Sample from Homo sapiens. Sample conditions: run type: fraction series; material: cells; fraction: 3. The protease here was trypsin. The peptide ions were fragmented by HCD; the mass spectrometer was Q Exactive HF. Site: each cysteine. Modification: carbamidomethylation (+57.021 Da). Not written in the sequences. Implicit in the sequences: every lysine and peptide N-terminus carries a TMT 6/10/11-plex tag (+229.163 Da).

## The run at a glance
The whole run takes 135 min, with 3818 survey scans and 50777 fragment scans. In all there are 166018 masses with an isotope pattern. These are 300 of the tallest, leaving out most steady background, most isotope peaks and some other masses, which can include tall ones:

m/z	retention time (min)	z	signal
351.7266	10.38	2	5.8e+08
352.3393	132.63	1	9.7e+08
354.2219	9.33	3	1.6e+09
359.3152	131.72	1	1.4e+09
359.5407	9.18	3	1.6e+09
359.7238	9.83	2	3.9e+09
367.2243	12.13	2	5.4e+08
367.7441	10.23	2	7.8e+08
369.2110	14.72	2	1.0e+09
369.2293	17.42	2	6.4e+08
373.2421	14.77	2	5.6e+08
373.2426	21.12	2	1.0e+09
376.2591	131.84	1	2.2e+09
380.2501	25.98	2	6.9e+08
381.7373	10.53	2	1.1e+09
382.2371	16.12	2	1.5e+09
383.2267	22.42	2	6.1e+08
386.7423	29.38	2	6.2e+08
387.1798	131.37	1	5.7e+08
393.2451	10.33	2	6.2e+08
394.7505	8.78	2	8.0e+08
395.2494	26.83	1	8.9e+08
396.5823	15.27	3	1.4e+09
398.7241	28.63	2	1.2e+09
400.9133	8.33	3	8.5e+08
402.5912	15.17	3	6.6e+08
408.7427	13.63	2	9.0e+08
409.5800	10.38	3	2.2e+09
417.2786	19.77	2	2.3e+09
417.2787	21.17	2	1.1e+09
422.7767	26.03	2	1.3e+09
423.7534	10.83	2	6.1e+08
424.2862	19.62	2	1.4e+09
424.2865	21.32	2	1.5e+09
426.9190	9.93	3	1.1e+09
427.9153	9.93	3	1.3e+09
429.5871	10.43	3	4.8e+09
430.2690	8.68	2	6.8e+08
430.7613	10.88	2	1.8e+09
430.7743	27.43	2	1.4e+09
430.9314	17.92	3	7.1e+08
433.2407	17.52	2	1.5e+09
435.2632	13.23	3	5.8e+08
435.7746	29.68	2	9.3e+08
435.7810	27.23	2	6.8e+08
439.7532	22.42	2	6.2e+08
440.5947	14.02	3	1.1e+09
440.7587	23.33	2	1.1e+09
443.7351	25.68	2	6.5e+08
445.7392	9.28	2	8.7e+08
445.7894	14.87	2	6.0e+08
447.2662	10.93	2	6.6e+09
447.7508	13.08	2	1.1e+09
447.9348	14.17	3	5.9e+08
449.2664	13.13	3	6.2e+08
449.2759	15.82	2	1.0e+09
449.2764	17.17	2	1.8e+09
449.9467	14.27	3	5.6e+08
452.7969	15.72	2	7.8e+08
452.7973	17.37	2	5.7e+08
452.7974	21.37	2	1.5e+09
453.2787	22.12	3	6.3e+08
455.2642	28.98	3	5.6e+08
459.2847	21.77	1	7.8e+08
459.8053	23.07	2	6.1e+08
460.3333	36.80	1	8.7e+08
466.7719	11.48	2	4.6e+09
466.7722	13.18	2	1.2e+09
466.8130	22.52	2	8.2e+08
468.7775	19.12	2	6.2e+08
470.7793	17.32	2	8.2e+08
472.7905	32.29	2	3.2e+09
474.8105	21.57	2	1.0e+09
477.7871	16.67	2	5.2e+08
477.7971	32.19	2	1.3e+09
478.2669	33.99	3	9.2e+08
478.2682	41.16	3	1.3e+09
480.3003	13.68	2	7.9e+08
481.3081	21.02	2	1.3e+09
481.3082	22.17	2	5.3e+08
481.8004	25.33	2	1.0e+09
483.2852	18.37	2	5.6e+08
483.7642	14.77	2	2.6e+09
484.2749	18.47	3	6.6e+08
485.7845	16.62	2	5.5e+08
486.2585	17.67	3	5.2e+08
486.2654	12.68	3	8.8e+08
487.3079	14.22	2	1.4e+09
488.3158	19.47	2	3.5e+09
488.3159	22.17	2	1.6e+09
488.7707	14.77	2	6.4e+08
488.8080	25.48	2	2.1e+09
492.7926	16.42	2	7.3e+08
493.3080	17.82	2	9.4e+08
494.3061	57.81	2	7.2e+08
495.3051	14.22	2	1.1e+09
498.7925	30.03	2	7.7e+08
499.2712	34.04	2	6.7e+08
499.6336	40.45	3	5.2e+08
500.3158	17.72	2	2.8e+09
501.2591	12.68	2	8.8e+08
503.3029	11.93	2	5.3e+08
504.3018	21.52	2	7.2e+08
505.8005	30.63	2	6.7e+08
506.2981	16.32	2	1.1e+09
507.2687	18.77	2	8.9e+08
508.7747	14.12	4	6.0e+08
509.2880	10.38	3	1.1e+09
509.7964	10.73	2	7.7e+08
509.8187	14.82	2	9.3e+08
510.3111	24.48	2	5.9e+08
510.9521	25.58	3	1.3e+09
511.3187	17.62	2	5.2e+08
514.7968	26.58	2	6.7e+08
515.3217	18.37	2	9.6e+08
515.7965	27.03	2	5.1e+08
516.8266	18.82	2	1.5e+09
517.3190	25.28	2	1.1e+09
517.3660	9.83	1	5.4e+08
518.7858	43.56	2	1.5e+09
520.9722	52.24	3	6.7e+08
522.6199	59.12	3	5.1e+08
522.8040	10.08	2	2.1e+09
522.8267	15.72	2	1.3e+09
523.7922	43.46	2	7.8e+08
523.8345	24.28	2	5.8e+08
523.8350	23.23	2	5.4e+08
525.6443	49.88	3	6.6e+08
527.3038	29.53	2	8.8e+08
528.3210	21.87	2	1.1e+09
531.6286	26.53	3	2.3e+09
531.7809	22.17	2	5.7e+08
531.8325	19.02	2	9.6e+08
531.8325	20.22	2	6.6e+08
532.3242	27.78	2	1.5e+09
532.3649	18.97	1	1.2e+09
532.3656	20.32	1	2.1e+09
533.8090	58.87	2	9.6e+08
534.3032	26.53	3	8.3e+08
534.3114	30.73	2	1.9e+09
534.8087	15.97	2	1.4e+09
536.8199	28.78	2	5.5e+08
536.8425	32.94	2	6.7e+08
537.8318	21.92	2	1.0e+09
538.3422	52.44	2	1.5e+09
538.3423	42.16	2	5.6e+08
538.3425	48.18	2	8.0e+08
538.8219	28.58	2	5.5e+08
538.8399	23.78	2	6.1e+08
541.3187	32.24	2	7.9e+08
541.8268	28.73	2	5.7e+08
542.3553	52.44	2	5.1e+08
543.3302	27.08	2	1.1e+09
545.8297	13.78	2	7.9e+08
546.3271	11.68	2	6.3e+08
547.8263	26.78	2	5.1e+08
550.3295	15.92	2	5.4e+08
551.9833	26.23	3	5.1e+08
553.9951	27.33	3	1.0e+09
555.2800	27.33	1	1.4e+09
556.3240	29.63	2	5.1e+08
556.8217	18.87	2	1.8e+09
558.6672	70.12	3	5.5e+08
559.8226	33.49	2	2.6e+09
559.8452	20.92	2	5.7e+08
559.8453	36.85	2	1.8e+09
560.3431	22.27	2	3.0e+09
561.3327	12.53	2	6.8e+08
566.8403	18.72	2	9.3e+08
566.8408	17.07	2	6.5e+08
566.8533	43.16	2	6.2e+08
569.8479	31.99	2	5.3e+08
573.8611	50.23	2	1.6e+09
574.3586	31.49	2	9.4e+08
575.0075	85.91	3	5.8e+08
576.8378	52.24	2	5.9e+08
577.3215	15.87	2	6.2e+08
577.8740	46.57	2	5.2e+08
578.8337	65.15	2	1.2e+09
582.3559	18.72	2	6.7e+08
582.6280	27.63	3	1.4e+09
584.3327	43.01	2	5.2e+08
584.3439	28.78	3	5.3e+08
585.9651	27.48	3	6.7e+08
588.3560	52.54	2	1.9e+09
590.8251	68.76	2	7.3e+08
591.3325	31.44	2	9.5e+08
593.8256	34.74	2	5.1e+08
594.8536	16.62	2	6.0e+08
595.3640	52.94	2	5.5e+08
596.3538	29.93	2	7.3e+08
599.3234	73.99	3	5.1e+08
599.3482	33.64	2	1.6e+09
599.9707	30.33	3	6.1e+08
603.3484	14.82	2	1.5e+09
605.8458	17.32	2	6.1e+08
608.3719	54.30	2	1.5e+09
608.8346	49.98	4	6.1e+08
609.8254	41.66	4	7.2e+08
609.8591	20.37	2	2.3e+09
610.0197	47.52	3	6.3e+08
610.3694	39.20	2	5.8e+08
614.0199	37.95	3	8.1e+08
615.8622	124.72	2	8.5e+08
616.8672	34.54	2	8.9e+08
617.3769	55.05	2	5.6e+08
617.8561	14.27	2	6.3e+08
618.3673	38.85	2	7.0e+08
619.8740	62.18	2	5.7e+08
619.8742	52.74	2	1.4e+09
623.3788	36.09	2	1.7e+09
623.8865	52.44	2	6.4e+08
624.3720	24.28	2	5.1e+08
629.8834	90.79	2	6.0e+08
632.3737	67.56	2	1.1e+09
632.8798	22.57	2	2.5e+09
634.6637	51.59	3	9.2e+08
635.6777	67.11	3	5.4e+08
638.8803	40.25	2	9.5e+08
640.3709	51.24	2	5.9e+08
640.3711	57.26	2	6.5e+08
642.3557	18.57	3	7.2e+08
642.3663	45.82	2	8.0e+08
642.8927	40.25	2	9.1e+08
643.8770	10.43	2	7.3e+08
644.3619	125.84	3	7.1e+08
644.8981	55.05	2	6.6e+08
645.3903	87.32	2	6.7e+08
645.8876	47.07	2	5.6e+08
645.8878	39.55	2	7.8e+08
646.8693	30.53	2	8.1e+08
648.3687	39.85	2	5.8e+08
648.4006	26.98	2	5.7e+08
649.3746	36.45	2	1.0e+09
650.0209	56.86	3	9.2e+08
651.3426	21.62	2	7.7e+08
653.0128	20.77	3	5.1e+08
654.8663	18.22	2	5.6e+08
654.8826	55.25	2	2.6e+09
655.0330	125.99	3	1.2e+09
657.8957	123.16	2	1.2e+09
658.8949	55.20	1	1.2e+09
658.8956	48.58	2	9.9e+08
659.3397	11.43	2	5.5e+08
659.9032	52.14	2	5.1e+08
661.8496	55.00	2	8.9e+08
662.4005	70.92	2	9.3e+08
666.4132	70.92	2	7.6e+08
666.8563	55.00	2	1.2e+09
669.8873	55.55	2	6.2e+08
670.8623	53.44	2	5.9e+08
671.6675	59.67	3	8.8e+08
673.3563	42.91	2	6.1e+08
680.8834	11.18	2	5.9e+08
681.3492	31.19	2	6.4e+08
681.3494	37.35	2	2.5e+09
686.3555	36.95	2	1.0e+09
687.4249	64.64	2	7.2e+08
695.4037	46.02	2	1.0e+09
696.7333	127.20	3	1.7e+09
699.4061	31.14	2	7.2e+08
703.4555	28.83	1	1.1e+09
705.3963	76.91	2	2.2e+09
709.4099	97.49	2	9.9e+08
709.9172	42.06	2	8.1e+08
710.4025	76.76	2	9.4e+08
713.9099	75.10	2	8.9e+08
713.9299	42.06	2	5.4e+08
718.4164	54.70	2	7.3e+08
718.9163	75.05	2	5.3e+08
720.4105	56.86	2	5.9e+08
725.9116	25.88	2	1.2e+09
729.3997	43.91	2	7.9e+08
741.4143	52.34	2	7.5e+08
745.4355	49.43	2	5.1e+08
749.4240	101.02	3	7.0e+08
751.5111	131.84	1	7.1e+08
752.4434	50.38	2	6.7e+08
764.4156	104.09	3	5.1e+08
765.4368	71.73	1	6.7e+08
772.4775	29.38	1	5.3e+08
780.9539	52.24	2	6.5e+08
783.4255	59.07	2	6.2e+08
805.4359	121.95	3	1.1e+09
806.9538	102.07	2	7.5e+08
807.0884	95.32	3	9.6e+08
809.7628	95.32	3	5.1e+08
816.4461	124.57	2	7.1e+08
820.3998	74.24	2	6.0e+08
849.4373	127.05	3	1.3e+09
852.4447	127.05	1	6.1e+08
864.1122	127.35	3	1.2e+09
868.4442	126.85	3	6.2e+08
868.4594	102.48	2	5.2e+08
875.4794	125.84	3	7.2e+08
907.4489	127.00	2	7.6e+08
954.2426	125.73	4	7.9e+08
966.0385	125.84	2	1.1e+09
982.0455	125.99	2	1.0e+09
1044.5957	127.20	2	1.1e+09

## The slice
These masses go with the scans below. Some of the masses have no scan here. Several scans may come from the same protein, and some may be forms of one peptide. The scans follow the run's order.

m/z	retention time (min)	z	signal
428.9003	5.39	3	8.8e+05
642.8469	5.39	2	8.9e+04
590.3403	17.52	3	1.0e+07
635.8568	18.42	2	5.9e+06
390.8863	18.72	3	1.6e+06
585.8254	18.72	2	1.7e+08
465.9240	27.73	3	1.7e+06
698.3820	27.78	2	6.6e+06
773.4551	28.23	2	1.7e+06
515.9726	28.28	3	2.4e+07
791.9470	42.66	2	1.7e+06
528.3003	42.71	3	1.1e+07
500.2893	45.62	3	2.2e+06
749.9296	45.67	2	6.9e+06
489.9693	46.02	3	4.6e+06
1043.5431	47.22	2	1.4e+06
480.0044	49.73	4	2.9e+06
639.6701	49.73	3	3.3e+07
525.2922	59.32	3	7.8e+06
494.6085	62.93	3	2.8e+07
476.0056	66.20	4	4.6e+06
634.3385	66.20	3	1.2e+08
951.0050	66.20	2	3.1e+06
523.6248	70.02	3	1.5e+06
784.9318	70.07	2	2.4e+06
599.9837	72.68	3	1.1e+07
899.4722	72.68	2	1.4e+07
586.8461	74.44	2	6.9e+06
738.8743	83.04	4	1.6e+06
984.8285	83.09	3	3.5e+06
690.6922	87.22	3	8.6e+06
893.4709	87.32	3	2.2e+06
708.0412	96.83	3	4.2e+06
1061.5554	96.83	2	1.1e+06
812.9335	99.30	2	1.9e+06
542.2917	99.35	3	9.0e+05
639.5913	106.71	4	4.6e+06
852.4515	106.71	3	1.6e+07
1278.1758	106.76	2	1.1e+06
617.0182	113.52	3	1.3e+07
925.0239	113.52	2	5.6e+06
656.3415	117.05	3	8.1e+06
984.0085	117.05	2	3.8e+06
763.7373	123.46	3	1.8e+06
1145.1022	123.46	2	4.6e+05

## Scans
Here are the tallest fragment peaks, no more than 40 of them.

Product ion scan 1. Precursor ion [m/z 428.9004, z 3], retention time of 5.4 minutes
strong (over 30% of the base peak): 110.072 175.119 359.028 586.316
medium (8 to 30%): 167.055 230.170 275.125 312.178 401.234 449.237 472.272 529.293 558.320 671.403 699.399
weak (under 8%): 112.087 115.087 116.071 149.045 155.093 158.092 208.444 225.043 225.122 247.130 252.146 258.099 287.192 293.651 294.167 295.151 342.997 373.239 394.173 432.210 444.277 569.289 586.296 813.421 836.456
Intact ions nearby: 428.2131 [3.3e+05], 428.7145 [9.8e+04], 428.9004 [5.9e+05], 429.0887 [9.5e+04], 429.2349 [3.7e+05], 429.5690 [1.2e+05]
Fragment matches:
  175.12 y1 +R
  312.18 y2 +H
  449.24 y3 +H
  225.12 y3²⁺
  586.30 y4 +H
  293.65 y4²⁺
  813.42 y7 +GGL
  287.19 b1 +G
  401.23 b2 +N
  472.27 b3 +A
  529.29 b4 +G
  586.32 b5 +G
  699.40 b6 +L
  836.46 b7 +H
  158.09 y1-NH3
  294.17 y2-H2O
  295.15 y2-NH3
  432.21 y3-NH3
  569.29 b5-NH3
  373.24 a2
  444.28 a3
  558.32 a5
  671.40 a6
  247.13 internal HH-CO
  275.13 internal HH
  110.07 imm(H)
  112.09 imm(R-NH3)
  230.17 tag ion
Best hit: GNAGGLHHHR
ID confidence: confident, 99%
Competing matches: none in contention

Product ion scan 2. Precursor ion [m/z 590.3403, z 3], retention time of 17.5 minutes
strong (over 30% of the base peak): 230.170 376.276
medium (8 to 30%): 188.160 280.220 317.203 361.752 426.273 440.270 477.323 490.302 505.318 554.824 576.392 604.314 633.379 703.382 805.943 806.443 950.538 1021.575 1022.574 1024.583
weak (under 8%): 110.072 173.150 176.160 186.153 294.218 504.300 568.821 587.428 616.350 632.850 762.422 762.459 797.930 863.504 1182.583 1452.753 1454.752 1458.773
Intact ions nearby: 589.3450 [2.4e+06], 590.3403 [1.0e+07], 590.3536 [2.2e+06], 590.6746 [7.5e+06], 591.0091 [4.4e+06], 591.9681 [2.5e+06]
Fragment matches:
  376.28 y1 +K
  505.32 y2 +E
  633.38 y3 +Q
  762.42 y4 +E
  1182.58 y7 +YEQ
  587.43 b1 +K
  294.22 b1²⁺
  440.27 b3²⁺ +YE
  504.30 b4²⁺ +Q
  568.82 b5²⁺ +E
  632.85 b6²⁺ +Q
  616.35 y3-NH3
  230.17 tag ion
Best hit: KYEQEQEK
ID confidence: confident, 99%
Competing matches: none in contention
Further peaks fit a co-eluting peptide: STGEVTK (2+, m/z 590.35): y2 477.32, y3 576.39, b4 604.31, b5 703.38, y5 762.46, y6 863.50

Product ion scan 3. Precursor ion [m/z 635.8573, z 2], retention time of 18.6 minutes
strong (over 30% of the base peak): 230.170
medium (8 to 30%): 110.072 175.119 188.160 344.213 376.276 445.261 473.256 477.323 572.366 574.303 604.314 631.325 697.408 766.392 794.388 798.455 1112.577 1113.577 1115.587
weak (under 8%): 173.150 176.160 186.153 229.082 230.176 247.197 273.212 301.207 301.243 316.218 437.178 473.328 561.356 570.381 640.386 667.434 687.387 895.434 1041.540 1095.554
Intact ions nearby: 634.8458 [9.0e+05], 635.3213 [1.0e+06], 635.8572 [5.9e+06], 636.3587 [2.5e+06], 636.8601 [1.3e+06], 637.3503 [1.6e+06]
Fragment matches:
  376.28 y1 +K
  477.32 y2 +T
  640.39 y3 +Y
  697.41 y4 +G
  798.46 y5 +T
  344.21 b1 +N
  473.26 b2 +E
  574.30 b3 +T
  631.33 b4 +G
  794.39 b5 +Y
  895.43 b6 +T
  316.22 a1
  445.26 a2
  766.39 a5
  230.17 tag ion
Best hit: NETGYTK
ID confidence: confident, 99%
Competing matches: none in contention

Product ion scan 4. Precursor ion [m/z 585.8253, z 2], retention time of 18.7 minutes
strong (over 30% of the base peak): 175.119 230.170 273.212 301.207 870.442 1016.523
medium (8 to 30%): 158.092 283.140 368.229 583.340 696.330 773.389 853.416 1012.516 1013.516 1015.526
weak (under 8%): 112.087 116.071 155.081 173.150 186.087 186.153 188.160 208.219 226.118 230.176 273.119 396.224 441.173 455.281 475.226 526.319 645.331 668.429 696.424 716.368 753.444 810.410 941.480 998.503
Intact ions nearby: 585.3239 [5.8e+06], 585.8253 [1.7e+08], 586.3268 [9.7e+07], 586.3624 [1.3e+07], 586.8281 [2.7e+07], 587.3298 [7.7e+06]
Fragment matches:
  175.12 y1 +R
  475.23 y4 +GQD
  645.33 y6 +GL
  716.37 y7 +A
  773.39 y8 +G
  870.44 y9 +P
  301.21 b1 +A
  455.28 b3 +PG
  526.32 b4 +A
  583.34 b5 +G
  696.42 b6 +L
  753.44 b7 +G
  158.09 y1-NH3
  273.12 y2-NH3
  853.42 y9-NH3
  273.21 a1
  668.43 a6
  155.08 internal PG
  186.09 internal GQ
  226.12 internal PGA
  283.14 internal PGAG
  396.22 internal PGAGL
  112.09 imm(R-NH3)
  230.17 tag ion
Best hit: APGAGLGQDR
ID confidence: confident, 99%
Competing matches: none in contention

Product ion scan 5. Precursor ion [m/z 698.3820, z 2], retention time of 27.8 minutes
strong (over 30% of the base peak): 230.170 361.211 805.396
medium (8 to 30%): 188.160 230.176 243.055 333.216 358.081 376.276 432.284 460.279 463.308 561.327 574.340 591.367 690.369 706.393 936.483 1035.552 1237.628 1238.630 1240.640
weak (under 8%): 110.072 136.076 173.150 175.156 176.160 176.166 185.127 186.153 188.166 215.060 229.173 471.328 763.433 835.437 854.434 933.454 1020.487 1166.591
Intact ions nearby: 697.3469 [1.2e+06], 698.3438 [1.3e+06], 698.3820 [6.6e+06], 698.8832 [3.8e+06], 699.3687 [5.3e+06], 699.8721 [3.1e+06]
Fragment matches:
  376.28 y1 +K
  463.31 y2 +S
  591.37 y3 +Q
  706.39 y4 +D
  835.44 y5 +E
  936.48 y6 +T
  1035.55 y7 +V
  361.21 b1 +M
  460.28 b2 +V
  561.33 b3 +T
  690.37 b4 +E
  805.40 b5 +D
  933.45 b6 +Q
  1020.49 b7 +S
  574.34 y3-NH3
  333.22 a1
  432.28 a2
  230.17 tag ion
Best hit: MVTEDQSK
ID confidence: confident, 99%
Competing matches: none in contention

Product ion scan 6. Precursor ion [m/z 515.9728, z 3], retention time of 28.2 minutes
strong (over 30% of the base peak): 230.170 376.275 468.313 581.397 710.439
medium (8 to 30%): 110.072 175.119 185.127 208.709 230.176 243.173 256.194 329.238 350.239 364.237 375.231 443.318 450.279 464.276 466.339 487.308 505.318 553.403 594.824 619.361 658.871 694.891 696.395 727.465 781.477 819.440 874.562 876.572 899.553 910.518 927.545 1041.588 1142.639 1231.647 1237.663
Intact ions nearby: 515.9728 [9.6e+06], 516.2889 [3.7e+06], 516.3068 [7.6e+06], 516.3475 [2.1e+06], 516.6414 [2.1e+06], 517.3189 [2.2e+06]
Fragment matches:
  376.28 y1 +K
  505.32 y2 +E
  619.36 y3 +N
  819.44 y5 +AE
  329.24 b1 +V
  243.17 b2²⁺ +R
  727.47 b4 +IE
  364.24 b4²⁺
  927.55 b6 +AE
  464.28 b6²⁺
  1041.59 b7 +N
  487.31 y2-H2O
  468.31 b2-NH3
  581.40 b3-NH3
  710.44 b4-NH3
  781.48 b5-NH3
  910.52 b6-NH3
  899.55 a6
  230.17 tag ion
Best hit: VRIEAENEK
ID confidence: confident, 99%
Competing matches: none in contention

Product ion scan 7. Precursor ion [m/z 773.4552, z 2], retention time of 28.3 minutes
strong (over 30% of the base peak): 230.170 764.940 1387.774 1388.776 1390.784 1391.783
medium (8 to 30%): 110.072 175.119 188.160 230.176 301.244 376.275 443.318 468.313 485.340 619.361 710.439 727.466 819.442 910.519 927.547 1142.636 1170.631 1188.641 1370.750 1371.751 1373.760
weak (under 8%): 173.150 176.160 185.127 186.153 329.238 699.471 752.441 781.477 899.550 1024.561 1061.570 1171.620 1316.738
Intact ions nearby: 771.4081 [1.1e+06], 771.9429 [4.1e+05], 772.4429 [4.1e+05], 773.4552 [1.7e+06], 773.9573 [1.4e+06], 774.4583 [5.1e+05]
The same neutral mass as scan 6, in a different charge state and at about the same time. The peaks in common include scan 6's b1, b4, b6, y1, y3 and y5.
Fragment matches:
  376.28 y1 +K
  619.36 y3 +NE
  819.44 y5 +AE
  1061.57 y7 +IE
  329.24 b1 +V
  485.34 b2 +R
  727.47 b4 +IE
  927.55 b6 +AE
  1170.63 b8 +NE
  468.31 b2-NH3
  710.44 b4-NH3
  781.48 b5-NH3
  910.52 b6-NH3
  1024.56 b7-NH3
  301.24 a1
  699.47 a4
  899.55 a6
  1142.64 a8
  764.94 p-NH3²⁺
  230.17 tag ion
Best hit: VRIEAENEK
ID confidence: confident, 99%
Competing matches: none in contention

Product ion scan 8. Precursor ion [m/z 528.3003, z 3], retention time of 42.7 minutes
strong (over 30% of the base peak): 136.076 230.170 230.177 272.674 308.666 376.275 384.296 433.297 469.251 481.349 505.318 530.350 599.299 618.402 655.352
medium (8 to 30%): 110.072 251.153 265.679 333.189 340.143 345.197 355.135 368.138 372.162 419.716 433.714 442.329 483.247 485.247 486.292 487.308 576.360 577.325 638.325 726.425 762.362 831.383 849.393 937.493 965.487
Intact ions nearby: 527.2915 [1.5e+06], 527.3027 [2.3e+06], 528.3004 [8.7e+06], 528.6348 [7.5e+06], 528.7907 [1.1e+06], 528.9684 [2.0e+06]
Fragment matches:
  376.28 y1 +K
  505.32 y2 +E
  618.40 y3 +L
  345.20 b1 +D
  251.15 b2²⁺ +R
  308.67 b3²⁺ +D
  433.71 b5²⁺ +YS
  965.49 b6 +V
  483.25 b6²⁺
  487.31 y2-H2O
  599.30 b3-NH3
  762.36 b4-NH3
  849.39 b5-NH3
  937.49 a6
  136.08 imm(Y)
  230.17 tag ion
Best hit: DRDYSVLEK
ID confidence: confident, 99%
Competing matches: none in contention

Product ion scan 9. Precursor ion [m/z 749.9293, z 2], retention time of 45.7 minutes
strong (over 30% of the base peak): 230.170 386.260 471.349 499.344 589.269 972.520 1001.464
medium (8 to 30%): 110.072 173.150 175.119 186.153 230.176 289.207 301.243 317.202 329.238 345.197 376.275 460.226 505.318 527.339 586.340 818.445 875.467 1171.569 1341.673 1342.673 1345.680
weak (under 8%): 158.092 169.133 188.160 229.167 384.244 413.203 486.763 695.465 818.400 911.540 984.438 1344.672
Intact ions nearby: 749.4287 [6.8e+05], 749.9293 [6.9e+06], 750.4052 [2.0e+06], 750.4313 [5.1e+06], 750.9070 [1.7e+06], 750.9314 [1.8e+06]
Fragment matches:
  376.28 y1 +K
  505.32 y2 +E
  818.45 y5 +PSE
  875.47 y6 +G
  972.52 y7 +P
  486.76 y7²⁺
  317.20 b1 +S
  527.34 b3 +PL
  289.21 a1
  386.26 a2
  499.34 a3
  230.17 tag ion
Best hit: SPLPGPSEEK
ID confidence: confident, 99%
Competing matches: none in contention

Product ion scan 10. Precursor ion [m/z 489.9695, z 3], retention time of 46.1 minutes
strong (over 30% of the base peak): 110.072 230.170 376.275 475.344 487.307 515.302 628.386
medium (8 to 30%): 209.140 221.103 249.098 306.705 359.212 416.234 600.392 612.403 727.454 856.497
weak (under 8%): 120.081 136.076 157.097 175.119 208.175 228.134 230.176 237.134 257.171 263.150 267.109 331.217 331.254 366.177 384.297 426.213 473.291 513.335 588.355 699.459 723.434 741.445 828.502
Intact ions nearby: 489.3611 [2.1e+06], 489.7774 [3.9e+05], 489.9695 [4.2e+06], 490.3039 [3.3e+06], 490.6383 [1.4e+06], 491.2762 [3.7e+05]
Fragment matches:
  376.28 y1 +K
  475.34 y2 +V
  612.40 y3 +H
  306.71 y3²⁺
  741.45 y4 +E
  359.21 b1 +E
  416.23 b2 +G
  515.30 b3 +V
  628.39 b4 +L
  727.45 b5 +V
  856.50 b6 +E
  723.43 y4-H2O
  331.22 a1
  487.31 a3
  600.39 a4
  699.46 a5
  828.50 a6
  157.10 internal GV
  209.14 internal HV-CO
  237.13 internal HV
  249.10 internal EH-H2O
  267.11 internal EH
  366.18 internal VEH
  110.07 imm(H)
  230.17 tag ion
Best hit: EGVLVEHVK
ID confidence: confident, 99%
Competing matches: none in contention

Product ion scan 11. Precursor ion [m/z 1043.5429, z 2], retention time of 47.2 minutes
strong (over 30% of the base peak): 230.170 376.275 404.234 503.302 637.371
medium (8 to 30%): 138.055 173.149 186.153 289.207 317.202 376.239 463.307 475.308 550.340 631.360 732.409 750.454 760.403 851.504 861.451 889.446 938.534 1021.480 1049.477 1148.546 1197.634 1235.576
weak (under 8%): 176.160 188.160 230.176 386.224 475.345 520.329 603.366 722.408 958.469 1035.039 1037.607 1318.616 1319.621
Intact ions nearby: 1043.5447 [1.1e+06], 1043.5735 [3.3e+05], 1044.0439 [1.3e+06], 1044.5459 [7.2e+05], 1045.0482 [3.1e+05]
Fragment matches:
  376.28 y1 +K
  463.31 y2 +S
  550.34 y3 +S
  637.37 y4 +S
  750.45 y5 +I
  851.50 y6 +T
  938.53 y7 +S
  1037.61 y8 +V
  1197.63 y9 +C
  317.20 b1 +S
  404.23 b2 +S
  503.30 b3 +V
  631.36 b4 +Q
  760.40 b5 +E
  889.45 b6 +E
  1049.48 b7 +C
  1148.55 b8 +V
  1235.58 b9 +S
  386.22 b2-H2O
  1318.62 b10-H2O
  289.21 a1
  376.24 a2
  475.31 a3
  603.37 a4
  732.41 a5
  861.45 a6
  1021.48 a7
  230.17 tag ion
  1319.62 b10-H2O 13C
Best hit: SSVQEECVSTISSSK
ID confidence: confident, 99%
Competing matches: none in contention

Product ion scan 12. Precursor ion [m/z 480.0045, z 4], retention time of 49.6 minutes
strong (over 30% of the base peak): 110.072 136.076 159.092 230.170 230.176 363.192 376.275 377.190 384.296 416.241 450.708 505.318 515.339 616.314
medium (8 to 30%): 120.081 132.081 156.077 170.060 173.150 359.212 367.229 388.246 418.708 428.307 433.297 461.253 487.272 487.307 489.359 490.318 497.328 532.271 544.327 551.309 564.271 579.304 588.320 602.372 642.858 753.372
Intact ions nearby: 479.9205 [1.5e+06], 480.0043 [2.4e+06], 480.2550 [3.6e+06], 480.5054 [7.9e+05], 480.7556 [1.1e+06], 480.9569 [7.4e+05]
Fragment matches:
  376.28 y1 +K
  505.32 y2 +E
  359.21 b1 +E
  487.27 b2 +Q
  616.31 b3 +E
  753.37 b4 +H
  377.19 b4²⁺
  450.71 b5²⁺ +M(ox)
  564.27 b7²⁺ +IN
  487.31 y2-H2O
  588.32 a3
  110.07 imm(H)
  159.09 imm(W)
  230.17 tag ion
Best hit: EQEHM(ox)INWVEK
ID confidence: confident, 99%
Competing matches: none in contention

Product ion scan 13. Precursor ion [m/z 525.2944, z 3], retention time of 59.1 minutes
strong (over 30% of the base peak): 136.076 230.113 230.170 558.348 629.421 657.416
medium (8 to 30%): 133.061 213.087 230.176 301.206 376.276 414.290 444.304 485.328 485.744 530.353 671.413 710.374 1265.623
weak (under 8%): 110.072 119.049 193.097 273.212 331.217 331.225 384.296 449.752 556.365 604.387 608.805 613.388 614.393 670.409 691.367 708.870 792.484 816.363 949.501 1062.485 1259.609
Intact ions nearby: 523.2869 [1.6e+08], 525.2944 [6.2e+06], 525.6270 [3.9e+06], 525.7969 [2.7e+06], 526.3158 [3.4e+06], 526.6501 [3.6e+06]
Fragment matches:
  376.28 y1 +K
  604.39 y3 +VE
  301.21 b1 +A
  414.29 b2 +L
  485.33 b3 +A
  556.37 b4 +A
  613.39 b5 +G
  670.41 b6 +G
  273.21 a1
  136.08 imm(Y)
  230.17 tag ion
Best hit: ALAAGGYDVEK and a sodium ion in place of a proton (+21.982 Da), position not fixed by the fragments
ID confidence: leaning, 75%
Competing matches: something else, doubtful, 25%

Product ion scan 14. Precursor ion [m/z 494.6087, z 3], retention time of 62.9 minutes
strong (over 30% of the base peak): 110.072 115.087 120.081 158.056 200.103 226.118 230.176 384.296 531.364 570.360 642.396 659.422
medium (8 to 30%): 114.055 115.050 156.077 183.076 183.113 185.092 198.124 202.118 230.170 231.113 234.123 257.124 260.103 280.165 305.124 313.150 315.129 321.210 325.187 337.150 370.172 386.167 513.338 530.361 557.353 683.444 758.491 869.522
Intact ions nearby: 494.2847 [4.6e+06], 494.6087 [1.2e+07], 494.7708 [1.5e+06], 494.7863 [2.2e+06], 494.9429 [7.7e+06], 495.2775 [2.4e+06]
Fragment matches: none made
Best hit: unknown

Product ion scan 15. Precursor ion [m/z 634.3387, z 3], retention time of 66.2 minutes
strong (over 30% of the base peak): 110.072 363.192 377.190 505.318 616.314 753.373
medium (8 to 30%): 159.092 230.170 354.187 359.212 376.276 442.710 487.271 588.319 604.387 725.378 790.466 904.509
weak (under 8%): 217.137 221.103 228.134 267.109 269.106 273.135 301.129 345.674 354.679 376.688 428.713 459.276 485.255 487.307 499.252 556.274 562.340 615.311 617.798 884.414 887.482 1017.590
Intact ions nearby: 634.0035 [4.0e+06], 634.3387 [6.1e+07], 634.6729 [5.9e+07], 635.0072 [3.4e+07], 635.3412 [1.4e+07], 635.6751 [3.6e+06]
Compared with scan 12, the neutral mass is about 15.99 Da lighter. Shared peaks include scan 12's b1, b2, b3, b4, b4²⁺, y1 and y2. Moved by the same mass, divided by the ion's charge: that scan's b5²⁺ to 442.71, b7²⁺ to 556.27.
Fragment matches:
  376.28 y1 +K
  505.32 y2 +E
  604.39 y3 +V
  790.47 y4 +W
  904.51 y5 +N
  1017.59 y6 +I
  359.21 b1 +E
  487.27 b2 +Q
  616.31 b3 +E
  753.37 b4 +H
  377.19 b4²⁺
  884.41 b5 +M
  442.71 b5²⁺
  499.25 b6²⁺ +I
  556.27 b7²⁺ +N
  487.31 y2-H2O
  887.48 y5-NH3
  459.28 a2
  588.32 a3
  725.38 a4
  228.13 internal IN
  267.11 internal EH
  269.11 internal HM
  273.14 internal NW-CO
  301.13 internal NW
  110.07 imm(H)
  159.09 imm(W)
  230.17 tag ion
Best hit: EQEHMINWVEK
ID confidence: confident, 99%
Competing matches: none in contention

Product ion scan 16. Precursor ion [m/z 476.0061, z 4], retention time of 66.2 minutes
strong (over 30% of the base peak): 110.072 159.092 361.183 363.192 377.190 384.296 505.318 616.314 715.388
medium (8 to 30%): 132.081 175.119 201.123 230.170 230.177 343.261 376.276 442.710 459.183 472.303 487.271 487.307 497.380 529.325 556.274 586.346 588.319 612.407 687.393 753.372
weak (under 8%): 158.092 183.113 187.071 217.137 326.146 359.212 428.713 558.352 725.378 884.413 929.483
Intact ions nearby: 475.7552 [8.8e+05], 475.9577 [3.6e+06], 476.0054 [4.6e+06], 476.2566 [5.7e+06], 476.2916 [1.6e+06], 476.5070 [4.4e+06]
Same neutral mass as scan 15, at another charge and at about the same time. Recurring here: that scan's b3, b4, b4²⁺, b5, b5²⁺, b7²⁺, y1 and y2.
Fragment matches:
  376.28 y1 +K
  505.32 y2 +E
  359.21 b1 +E
  487.27 b2 +Q
  616.31 b3 +E
  753.37 b4 +H
  377.19 b4²⁺
  884.41 b5 +M
  442.71 b5²⁺
  556.27 b7²⁺ +IN
  487.31 y2-H2O
  588.32 a3
  725.38 a4
  110.07 imm(H)
  159.09 imm(W)
  230.17 tag ion
Best hit: EQEHMINWVEK
ID confidence: confident, 99%
Competing matches: none in contention

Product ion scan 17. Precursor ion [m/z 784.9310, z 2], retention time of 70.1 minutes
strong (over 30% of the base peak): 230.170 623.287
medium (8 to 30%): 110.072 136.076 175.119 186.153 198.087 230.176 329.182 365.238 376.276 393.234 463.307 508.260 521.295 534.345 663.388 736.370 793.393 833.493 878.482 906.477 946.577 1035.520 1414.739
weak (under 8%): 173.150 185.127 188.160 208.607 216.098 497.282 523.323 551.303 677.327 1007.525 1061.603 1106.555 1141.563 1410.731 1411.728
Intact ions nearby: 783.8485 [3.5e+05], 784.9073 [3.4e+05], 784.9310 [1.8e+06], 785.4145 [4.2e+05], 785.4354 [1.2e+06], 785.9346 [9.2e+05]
Fragment matches:
  376.28 y1 +K
  463.31 y2 +S
  534.35 y3 +A
  663.39 y4 +E
  833.49 y6 +GL
  946.58 y7 +L
  1061.60 y8 +D
  393.23 b1 +Y
  508.26 b2 +D
  623.29 b3 +D
  736.37 b4 +L
  793.39 b5 +G
  906.48 b6 +L
  1035.52 b7 +E
  1106.56 b8 +A
  365.24 a1
  878.48 a6
  1007.53 a7
  136.08 imm(Y)
  230.17 tag ion
Best hit: YDDLGLEASK
ID confidence: confident, 99%
Competing matches: none in contention

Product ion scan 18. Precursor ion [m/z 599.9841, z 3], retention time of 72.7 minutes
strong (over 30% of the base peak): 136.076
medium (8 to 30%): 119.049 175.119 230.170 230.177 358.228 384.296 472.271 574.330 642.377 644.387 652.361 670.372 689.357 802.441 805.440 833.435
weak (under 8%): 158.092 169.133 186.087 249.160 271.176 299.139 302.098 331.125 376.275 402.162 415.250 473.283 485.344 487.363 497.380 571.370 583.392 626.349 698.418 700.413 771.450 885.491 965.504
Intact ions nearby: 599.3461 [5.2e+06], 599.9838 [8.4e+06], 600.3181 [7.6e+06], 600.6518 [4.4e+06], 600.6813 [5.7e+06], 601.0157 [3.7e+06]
Fragment matches:
  175.12 y1 +R
  473.28 y4 +NAL
  574.33 y5 +T
  689.36 y6 +D
  802.44 y7 +I
  965.50 y8 +Y
  358.23 b1 +Q
  415.25 b2 +G
  472.27 b3 +G
  670.37 b5 +PT
  833.44 b6 +Y
  158.09 y1-NH3
  271.18 y2-NH3
  652.36 b5-H2O
  642.38 a5
  805.44 a6
  186.09 internal NA
  331.13 internal DTN
  402.16 internal DTNA
  136.08 imm(Y)
  230.17 tag ion
Best hit: QGGPTYYIDTNALR
ID confidence: confident, 99%
Competing matches: none in contention

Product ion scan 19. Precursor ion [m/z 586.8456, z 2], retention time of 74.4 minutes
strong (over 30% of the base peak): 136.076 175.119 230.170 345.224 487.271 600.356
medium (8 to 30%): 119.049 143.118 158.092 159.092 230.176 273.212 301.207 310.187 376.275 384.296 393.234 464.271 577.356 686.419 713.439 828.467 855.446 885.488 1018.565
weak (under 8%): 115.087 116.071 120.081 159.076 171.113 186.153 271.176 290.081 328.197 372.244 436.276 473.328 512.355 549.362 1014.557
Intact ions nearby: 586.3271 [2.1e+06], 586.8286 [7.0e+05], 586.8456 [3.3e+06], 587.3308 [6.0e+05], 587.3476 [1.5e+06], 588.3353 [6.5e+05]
Fragment matches:
  175.12 y1 +R
  345.22 y3 +GL
  686.42 y6 +IID
  301.21 b1 +A
  372.24 b2 +A
  487.27 b3 +D
  600.36 b4 +I
  713.44 b5 +I
  828.47 b6 +D
  885.49 b7 +G
  158.09 y1-NH3
  271.18 y2-NH3
  328.20 y3-NH3
  273.21 a1
  143.12 internal GL-CO
  171.11 internal GL
  230.17 tag ion
Best hit: AADIIDGLR
ID confidence: confident, 99%
Competing matches: none in contention

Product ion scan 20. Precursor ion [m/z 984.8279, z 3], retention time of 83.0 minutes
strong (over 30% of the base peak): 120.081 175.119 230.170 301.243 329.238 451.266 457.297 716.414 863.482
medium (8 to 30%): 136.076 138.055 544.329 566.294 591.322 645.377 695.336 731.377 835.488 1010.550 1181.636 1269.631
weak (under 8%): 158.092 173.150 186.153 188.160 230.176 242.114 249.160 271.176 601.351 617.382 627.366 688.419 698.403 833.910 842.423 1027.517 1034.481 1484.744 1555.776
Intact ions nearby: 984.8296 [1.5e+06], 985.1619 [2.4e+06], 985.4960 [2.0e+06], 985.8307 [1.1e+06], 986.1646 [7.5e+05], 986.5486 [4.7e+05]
Fragment matches:
  175.12 y1 +R
  451.27 y3 +YI
  566.29 y4 +D
  695.34 y5 +E
  1181.64 y7 +KE
  591.32 y7²⁺
  1484.74 y10 +STD
  842.42 y12²⁺ +QA
  329.24 b1 +V
  457.30 b2 +Q
  544.33 b3 +S
  645.38 b4 +T
  716.41 b5 +A
  863.48 b6 +F
  1010.55 b7 +F
  1269.63 b10 +SGD
  158.09 y1-NH3
  271.18 y2-NH3
  833.91 y12-NH3²⁺
  627.37 b4-H2O
  698.40 b5-H2O
  301.24 a1
  617.38 a4
  688.42 a5
  835.49 a6
  731.38 internal DKEE
  120.08 imm(F)
  136.08 imm(Y)
  230.17 tag ion
Best hit: VQSTAFFSGDQASTDKEEDYIR
ID confidence: confident, 99%
Competing matches: none in contention

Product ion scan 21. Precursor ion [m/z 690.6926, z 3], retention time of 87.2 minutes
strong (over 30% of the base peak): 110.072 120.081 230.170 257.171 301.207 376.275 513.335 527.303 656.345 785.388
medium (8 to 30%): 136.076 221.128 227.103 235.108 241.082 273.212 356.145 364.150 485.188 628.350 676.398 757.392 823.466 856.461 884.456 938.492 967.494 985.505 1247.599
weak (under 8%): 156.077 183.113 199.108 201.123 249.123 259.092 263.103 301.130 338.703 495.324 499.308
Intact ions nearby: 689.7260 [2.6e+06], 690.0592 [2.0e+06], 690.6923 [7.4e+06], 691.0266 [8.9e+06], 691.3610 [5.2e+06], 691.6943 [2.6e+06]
Fragment matches:
  376.28 y1 +K
  513.34 y2 +H
  257.17 y2²⁺
  676.40 y3 +Y
  338.70 y3²⁺
  823.47 y4 +F
  938.49 y5 +D
  301.21 b1 +A
  527.30 b3 +PE
  656.35 b4 +E
  785.39 b5 +E
  884.46 b6 +V
  985.51 b7 +T
  1247.60 b9 +FD
  495.32 y2-H2O
  967.49 b7-H2O
  273.21 a1
  499.31 a3
  628.35 a4
  757.39 a5
  856.46 a6
  183.11 internal VT-H2O
  199.11 internal PE-CO
  201.12 internal VT
  221.13 internal TF-CO
  227.10 internal PE
  235.11 internal FD-CO
  241.08 internal EE-H2O
  249.12 internal TF
  259.09 internal EE
  263.10 internal FD
  301.13 internal YH
  356.15 internal PEE
  364.15 internal TFD
  485.19 internal PEEE
  110.07 imm(H)
  120.08 imm(F)
  136.08 imm(Y)
  230.17 tag ion
Best hit: APEEEVTFDFYHK
ID confidence: confident, 99%
Competing matches: none in contention

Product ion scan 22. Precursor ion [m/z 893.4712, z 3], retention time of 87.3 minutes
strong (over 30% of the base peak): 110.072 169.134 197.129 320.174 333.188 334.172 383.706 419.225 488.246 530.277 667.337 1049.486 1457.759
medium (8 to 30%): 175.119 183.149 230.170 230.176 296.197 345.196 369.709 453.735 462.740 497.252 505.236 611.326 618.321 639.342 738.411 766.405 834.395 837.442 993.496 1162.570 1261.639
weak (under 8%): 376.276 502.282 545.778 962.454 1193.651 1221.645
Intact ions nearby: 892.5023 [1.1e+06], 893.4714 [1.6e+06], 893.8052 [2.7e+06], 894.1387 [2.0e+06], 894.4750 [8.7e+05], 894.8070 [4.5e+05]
Fragment matches: none made
Best hit: no peptide assigned

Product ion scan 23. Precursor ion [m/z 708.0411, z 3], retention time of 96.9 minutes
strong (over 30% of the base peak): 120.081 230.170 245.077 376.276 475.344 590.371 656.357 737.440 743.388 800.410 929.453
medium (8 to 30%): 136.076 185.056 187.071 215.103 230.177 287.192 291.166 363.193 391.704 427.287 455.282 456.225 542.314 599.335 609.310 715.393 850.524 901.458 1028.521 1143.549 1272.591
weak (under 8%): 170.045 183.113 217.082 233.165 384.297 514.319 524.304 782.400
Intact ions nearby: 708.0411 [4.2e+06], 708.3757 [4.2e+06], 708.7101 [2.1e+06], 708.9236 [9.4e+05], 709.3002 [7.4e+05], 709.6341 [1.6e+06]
Fragment matches:
  376.28 y1 +K
  475.34 y2 +V
  590.37 y3 +D
  737.44 y4 +F
  850.52 y5 +L
  287.19 b1 +G
  455.28 b3 +PA
  542.31 b4 +S
  599.34 b5 +G
  656.36 b6 +G
  743.39 b7 +S
  800.41 b8 +G
  929.45 b9 +E
  1028.52 b10 +V
  1143.55 b11 +D
  1272.59 b12 +E
  524.30 b4-H2O
  782.40 b8-H2O
  427.29 a3
  514.32 a4
  715.39 a7
  901.46 a9
  187.07 internal GE
  215.10 internal VD
  217.08 internal DE-CO
  245.08 internal DE
  120.08 imm(F)
  230.17 tag ion
Best hit: GPASGGSGEVDELFDVK
ID confidence: confident, 99%
Competing matches: none in contention

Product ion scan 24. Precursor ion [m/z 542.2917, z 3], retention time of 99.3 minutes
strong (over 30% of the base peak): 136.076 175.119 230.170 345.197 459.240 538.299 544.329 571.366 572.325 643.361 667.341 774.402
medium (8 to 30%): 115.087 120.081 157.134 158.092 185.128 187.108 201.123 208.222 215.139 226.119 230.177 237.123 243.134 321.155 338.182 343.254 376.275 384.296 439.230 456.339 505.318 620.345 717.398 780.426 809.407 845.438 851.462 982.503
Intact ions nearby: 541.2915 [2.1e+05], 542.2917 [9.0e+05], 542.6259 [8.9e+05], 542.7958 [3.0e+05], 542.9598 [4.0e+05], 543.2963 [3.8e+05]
Fragment matches:
  175.12 y1 +R
  338.18 y2 +Y
  439.23 y3 +T
  538.30 y4 +V
  667.34 y5 +E
  780.43 y6 +L
  851.46 y7 +A
  982.50 y8 +M
  345.20 b1 +N(deam)
  459.24 b2 +N
  572.33 b3 +I
  643.36 b4 +A
  774.40 b5 +M
  845.44 b6 +A
  158.09 y1-NH3
  321.16 y2-NH3
  544.33 a3
  157.13 internal IA-CO
  185.13 internal IA
  201.12 internal VT
  215.14 internal LE-CO
  243.13 internal LE
  136.08 imm(Y)
  230.17 tag ion
Best hit: N(deam)NIAMALEVTYR
ID confidence: fairly confident, 95%
Competing matches: none in contention

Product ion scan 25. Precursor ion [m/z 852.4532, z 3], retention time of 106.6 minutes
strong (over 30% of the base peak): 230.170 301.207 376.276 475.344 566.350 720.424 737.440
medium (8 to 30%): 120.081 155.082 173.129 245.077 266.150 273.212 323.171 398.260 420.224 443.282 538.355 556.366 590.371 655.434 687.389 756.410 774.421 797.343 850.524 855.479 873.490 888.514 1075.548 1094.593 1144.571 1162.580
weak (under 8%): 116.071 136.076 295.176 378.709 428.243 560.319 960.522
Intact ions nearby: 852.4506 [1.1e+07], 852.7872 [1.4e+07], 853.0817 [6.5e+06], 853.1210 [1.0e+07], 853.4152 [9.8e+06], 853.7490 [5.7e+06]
Against scan 23, the neutral mass is about 433.24 Da heavier. Shared peaks include scan 23's y1, y2, y3, y4 and y5. Shifted by that mass: that scan's b1 to 720.42 (b6 here), b3 to 888.51 (b8 here).
Fragment matches:
  376.28 y1 +K
  475.34 y2 +V
  590.37 y3 +D
  737.44 y4 +F
  850.52 y5 +L
  1094.59 y7 +DE
  301.21 b1 +A
  398.26 b2 +P
  566.35 b4 +PA
  720.42 b6 +PG
  888.51 b8 +PA
  273.21 a1
  538.36 a4
  155.08 internal PG
  245.08 internal DE
  266.15 internal PPA
  323.17 internal PAPG
  420.22 internal PPAPG
  120.08 imm(F)
  230.17 tag ion
Best hit: APPAPGPASGGSGEVDELFDVK
ID confidence: confident, 99%
Competing matches: none in contention

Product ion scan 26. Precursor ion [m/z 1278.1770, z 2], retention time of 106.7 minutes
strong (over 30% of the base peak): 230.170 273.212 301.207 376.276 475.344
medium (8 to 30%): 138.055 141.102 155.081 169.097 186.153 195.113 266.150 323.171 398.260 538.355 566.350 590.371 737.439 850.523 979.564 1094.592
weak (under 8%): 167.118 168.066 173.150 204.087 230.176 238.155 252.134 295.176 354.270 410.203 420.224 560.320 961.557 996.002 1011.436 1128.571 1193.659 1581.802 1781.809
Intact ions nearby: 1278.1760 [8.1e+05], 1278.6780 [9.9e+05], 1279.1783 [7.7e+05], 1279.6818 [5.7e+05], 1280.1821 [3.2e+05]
Same neutral mass as scan 25, in a different charge state and at about the same time. Shared peaks include that scan's b2, b4, y1, y2, y3, y4, y5 and y7.
Fragment matches:
  376.28 y1 +K
  475.34 y2 +V
  590.37 y3 +D
  737.44 y4 +F
  850.52 y5 +L
  979.56 y6 +E
  1094.59 y7 +D
  1193.66 y8 +V
  301.21 b1 +A
  398.26 b2 +P
  566.35 b4 +PA
  961.56 y6-H2O
  273.21 a1
  538.36 a4
  141.10 internal PA-CO
  155.08 internal PG
  167.12 internal PP-CO
  169.10 internal PA
  195.11 internal PP
  252.13 internal PGP
  266.15 internal PPA
  323.17 internal PAPG
  410.20 internal PGPAS
  420.22 internal PPAPG
  230.17 tag ion
Best hit: APPAPGPASGGSGEVDELFDVK
ID confidence: confident, 99%
Competing matches: none in contention

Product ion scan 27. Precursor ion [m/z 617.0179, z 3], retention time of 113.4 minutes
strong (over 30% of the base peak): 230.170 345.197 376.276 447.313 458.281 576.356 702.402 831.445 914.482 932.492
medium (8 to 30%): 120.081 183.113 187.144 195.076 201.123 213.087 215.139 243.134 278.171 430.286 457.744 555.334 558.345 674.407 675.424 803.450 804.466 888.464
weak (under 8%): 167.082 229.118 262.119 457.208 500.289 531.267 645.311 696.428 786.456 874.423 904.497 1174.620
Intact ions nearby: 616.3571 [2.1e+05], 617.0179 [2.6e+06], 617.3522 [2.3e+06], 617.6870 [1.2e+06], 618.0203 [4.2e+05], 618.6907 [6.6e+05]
Fragment matches:
  376.28 y1 +K
  447.31 y2 +A
  576.36 y3 +E
  675.42 y4 +V
  804.47 y5 +E
  345.20 b1 +D
  458.28 b2 +L
  555.33 b3 +P
  702.40 b4 +F
  831.45 b5 +E
  932.49 b6 +T
  1174.62 b8 +LE
  558.35 y3-H2O
  786.46 y5-H2O
  914.48 b6-H2O
  430.29 a2
  674.41 a4
  803.45 a5
  904.50 a6
  187.14 internal TL-CO
  201.12 internal EV-CO
  215.14 internal TL
  229.12 internal EV
  243.13 internal LE
  120.08 imm(F)
  230.17 tag ion
Best hit: DLPFETLEVEAK
ID confidence: confident, 99%
Competing matches: none in contention

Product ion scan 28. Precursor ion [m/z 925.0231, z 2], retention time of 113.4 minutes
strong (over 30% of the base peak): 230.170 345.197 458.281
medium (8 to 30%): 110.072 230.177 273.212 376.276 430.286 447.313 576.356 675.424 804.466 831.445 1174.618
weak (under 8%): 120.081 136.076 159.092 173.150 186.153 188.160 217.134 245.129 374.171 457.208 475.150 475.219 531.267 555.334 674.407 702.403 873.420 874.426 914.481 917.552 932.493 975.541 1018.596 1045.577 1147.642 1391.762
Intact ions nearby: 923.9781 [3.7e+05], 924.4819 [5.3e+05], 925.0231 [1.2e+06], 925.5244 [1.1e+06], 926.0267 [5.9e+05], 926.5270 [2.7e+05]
Same neutral mass as scan 27, at another charge and at about the same time. The peaks in common include that scan's b5, b6, b8, y1, y2, y3, y4 and y5.
Fragment matches:
  376.28 y1 +K
  447.31 y2 +A
  576.36 y3 +E
  675.42 y4 +V
  804.47 y5 +E
  917.55 y6 +L
  1018.60 y7 +T
  1147.64 y8 +E
  1391.76 y10 +PF
  345.20 b1 +D
  458.28 b2 +L
  555.33 b3 +P
  702.40 b4 +F
  831.45 b5 +E
  932.49 b6 +T
  1045.58 b7 +L
  1174.62 b8 +E
  914.48 b6-H2O
  430.29 a2
  674.41 a4
  217.13 internal PF-CO
  245.13 internal PF
  374.17 internal PFE
  475.22 internal PFET
  120.08 imm(F)
  230.17 tag ion
Best hit: DLPFETLEVEAK
ID confidence: confident, 99%
Competing matches: none in contention

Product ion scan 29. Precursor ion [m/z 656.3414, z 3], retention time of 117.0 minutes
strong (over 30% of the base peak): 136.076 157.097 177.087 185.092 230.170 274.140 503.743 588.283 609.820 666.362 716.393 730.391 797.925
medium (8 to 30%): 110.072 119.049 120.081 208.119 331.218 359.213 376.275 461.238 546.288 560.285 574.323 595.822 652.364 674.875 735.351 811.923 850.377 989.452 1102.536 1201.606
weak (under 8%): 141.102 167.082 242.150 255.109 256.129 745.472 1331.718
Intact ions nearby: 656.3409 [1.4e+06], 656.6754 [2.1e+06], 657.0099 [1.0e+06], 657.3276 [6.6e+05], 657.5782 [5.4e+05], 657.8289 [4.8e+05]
Fragment matches:
  177.09 y2 +SA
  274.14 y3 +P
  359.21 b1 +E
  588.28 b3 +ND
  735.35 b4 +F
  850.38 b5 +D
  503.74 b6²⁺ +R
  560.29 b7²⁺ +L
  609.82 b8²⁺ +V
  1331.72 b9 +L
  666.36 b9²⁺
  730.39 b10²⁺ +Q
  811.92 b11²⁺ +Y
  256.13 y3-H2O
  989.45 b6-NH3
  1102.54 b7-NH3
  1201.61 b8-NH3
  331.22 a1
  157.10 internal PS-CO
  167.08 internal PS-H2O
  185.09 internal PS
  242.15 internal LQ
  120.08 imm(F)
  136.08 imm(Y)
  230.17 tag ion
Best hit: ENDFDRLVLQYAPSA
ID confidence: confident, 99%
Competing matches: none in contention

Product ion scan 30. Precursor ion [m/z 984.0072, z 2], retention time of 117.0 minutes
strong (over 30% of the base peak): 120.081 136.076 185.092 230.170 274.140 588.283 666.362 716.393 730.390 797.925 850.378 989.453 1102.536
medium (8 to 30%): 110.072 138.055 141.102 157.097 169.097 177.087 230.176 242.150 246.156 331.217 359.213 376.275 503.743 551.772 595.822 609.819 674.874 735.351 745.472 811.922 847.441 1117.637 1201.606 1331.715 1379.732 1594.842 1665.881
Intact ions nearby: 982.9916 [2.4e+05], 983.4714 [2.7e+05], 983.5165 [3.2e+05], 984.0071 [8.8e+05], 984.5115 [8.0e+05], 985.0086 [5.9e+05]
The same neutral mass as scan 29, in a different charge state and at about the same time. The peaks in common include scan 29's b5, b8²⁺, b9, b9²⁺, b10²⁺, b11²⁺, y2 and y3.
Fragment matches:
  177.09 y2 +SA
  274.14 y3 +P
  1117.64 y10
  1379.73 y12 +FD
  359.21 b1 +E
  588.28 b3 +ND
  735.35 b4 +F
  850.38 b5 +D
  609.82 b8²⁺ +RLV
  1331.72 b9 +L
  666.36 b9²⁺
  730.39 b10²⁺ +Q
  811.92 b11²⁺ +Y
  847.44 b12²⁺ +A
  989.45 b6-NH3
  1102.54 b7-NH3
  551.77 b7-NH3²⁺
  1201.61 b8-NH3
  331.22 a1
  141.10 internal AP-CO
  157.10 internal PS-CO
  169.10 internal AP
  185.09 internal PS
  242.15 internal LQ
  120.08 imm(F)
  136.08 imm(Y)
  230.17 tag ion
Best hit: ENDFDRLVLQYAPSA
ID confidence: confident, 99%
Competing matches: none in contention

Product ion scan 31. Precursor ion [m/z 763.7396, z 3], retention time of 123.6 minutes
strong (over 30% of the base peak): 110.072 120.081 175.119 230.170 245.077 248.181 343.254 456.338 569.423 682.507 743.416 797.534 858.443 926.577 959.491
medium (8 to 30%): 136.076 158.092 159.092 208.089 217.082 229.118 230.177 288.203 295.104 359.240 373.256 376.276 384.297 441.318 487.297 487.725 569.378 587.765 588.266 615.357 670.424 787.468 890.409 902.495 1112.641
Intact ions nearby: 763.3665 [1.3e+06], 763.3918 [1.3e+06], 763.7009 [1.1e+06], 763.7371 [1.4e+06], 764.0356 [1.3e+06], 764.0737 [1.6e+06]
Fragment matches:
  175.12 y1 +R
  288.20 y2 +L
  359.24 y3 +A
  487.30 y4 +Q
  615.36 y5 +Q
  743.42 y7 +GA
  858.44 y8 +D
  959.49 y9 +T
  343.25 b1 +I
  456.34 b2 +I
  569.42 b3 +I
  682.51 b4 +L
  797.53 b5 +D
  926.58 b6 +E
  1112.64 b8 +AD
  158.09 y1-NH3
  217.08 internal TD
  229.12 internal LD
  245.08 internal DE
  230.17 tag ion
Best hit: IIILDEADSMTDGAQQALR
ID confidence: confident, 99%
Competing matches: none in contention

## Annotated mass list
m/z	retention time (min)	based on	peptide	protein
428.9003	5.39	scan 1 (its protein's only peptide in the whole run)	GNAGGLHHHR	RPL27A (rests on one peptide)
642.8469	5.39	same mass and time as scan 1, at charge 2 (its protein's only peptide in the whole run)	GNAGGLHHHR	RPL27A (rests on one peptide)
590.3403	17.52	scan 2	KYEQEQEK	MTIF2
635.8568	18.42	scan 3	NETGYTK	RBBP6
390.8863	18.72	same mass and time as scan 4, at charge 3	APGAGLGQDR	EMD
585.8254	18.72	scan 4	APGAGLGQDR	EMD
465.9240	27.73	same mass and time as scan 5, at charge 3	MVTEDQSK	MRPL39
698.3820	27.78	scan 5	MVTEDQSK	MRPL39
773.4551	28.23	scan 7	VRIEAENEK	FMR1
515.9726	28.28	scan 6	VRIEAENEK	FMR1
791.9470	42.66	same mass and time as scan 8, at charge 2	DRDYSVLEK	RBBP6
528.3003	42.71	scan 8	DRDYSVLEK	RBBP6
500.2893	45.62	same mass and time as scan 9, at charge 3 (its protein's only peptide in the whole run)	SPLPGPSEEK	CHAF1B (rests on one peptide)
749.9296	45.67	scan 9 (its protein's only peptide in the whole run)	SPLPGPSEEK	CHAF1B (rests on one peptide)
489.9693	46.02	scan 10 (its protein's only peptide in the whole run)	EGVLVEHVK	ENPP4 (rests on one peptide)
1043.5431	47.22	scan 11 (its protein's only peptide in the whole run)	SSVQEECVSTISSSK	TRMT10C (rests on one peptide)
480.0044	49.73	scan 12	EQEHM(ox)INWVEK	ATP5PB
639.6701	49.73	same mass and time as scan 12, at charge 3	EQEHM(ox)INWVEK	ATP5PB
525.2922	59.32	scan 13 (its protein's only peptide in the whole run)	ALAAGGYDVEK with a sodium ion in place of a proton (+21.982 Da); the site is not settled (uncertain)	H1-5, if the peptide is right (rests on one peptide)
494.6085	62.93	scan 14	unknown	-
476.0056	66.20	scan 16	EQEHMINWVEK	ATP5PB
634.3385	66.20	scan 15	EQEHMINWVEK	ATP5PB
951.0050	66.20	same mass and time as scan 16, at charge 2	EQEHMINWVEK	ATP5PB
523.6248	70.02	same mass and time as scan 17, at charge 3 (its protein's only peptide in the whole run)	YDDLGLEASK	LIMD1 (rests on one peptide)
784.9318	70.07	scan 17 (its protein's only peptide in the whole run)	YDDLGLEASK	LIMD1 (rests on one peptide)
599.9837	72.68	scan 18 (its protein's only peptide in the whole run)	QGGPTYYIDTNALR	ACTL6A (rests on one peptide)
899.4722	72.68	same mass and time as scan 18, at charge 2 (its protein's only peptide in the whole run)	QGGPTYYIDTNALR	ACTL6A (rests on one peptide)
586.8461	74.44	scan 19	AADIIDGLR	SIN3A
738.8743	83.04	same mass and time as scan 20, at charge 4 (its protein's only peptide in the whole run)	VQSTAFFSGDQASTDKEEDYIR	RNASEH2B (rests on one peptide)
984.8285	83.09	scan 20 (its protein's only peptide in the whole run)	VQSTAFFSGDQASTDKEEDYIR	RNASEH2B (rests on one peptide)
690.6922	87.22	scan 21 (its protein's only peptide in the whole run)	APEEEVTFDFYHK	UBR1 (rests on one peptide)
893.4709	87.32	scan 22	unknown	-
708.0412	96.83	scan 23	GPASGGSGEVDELFDVK	COPE
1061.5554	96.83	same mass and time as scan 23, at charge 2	GPASGGSGEVDELFDVK	COPE
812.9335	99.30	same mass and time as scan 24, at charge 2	N(deam)NIAMALEVTYR	ATP5PB
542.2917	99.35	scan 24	N(deam)NIAMALEVTYR	ATP5PB
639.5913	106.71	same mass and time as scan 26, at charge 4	APPAPGPASGGSGEVDELFDVK	COPE
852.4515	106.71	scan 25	APPAPGPASGGSGEVDELFDVK	COPE
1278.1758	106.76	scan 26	APPAPGPASGGSGEVDELFDVK	COPE
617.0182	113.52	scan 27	DLPFETLEVEAK	MRPL39
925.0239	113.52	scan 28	DLPFETLEVEAK	MRPL39
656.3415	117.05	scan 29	ENDFDRLVLQYAPSA	COPE
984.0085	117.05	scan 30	ENDFDRLVLQYAPSA	COPE
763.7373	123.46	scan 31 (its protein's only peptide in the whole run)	IIILDEADSMTDGAQQALR	RFC2 (rests on one peptide)
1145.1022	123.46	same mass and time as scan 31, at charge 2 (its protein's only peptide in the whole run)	IIILDEADSMTDGAQQALR	RFC2 (rests on one peptide)

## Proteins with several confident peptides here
- Scans 3 and 8: 2 peptides of E3 ubiquitin-protein ligase RBBP6 (RBBP6, Q7Z6E9). These scans cover residues 324-330 and 1405-1413 of its 1792 residues.
- Scans 5, 27 and 28: 2 peptides of Large ribosomal subunit protein mL39 (MRPL39, Q9NYK5). These scans cover residues 213-224 and 323-330 of its 338 residues.
- Scans 12, 15, 16 and 24: 2 peptides of ATP synthase peripheral stalk subunit b, mitochondrial (ATP5PB, P24539). These scans cover residues 172-183 and 211-221 of its 256 residues.
- Scans 23, 25, 26, 29 and 30: 3 peptides of Coatomer subunit epsilon (COPE, O14579). These scans cover residues 2-23 and 294-308 of its 308 residues.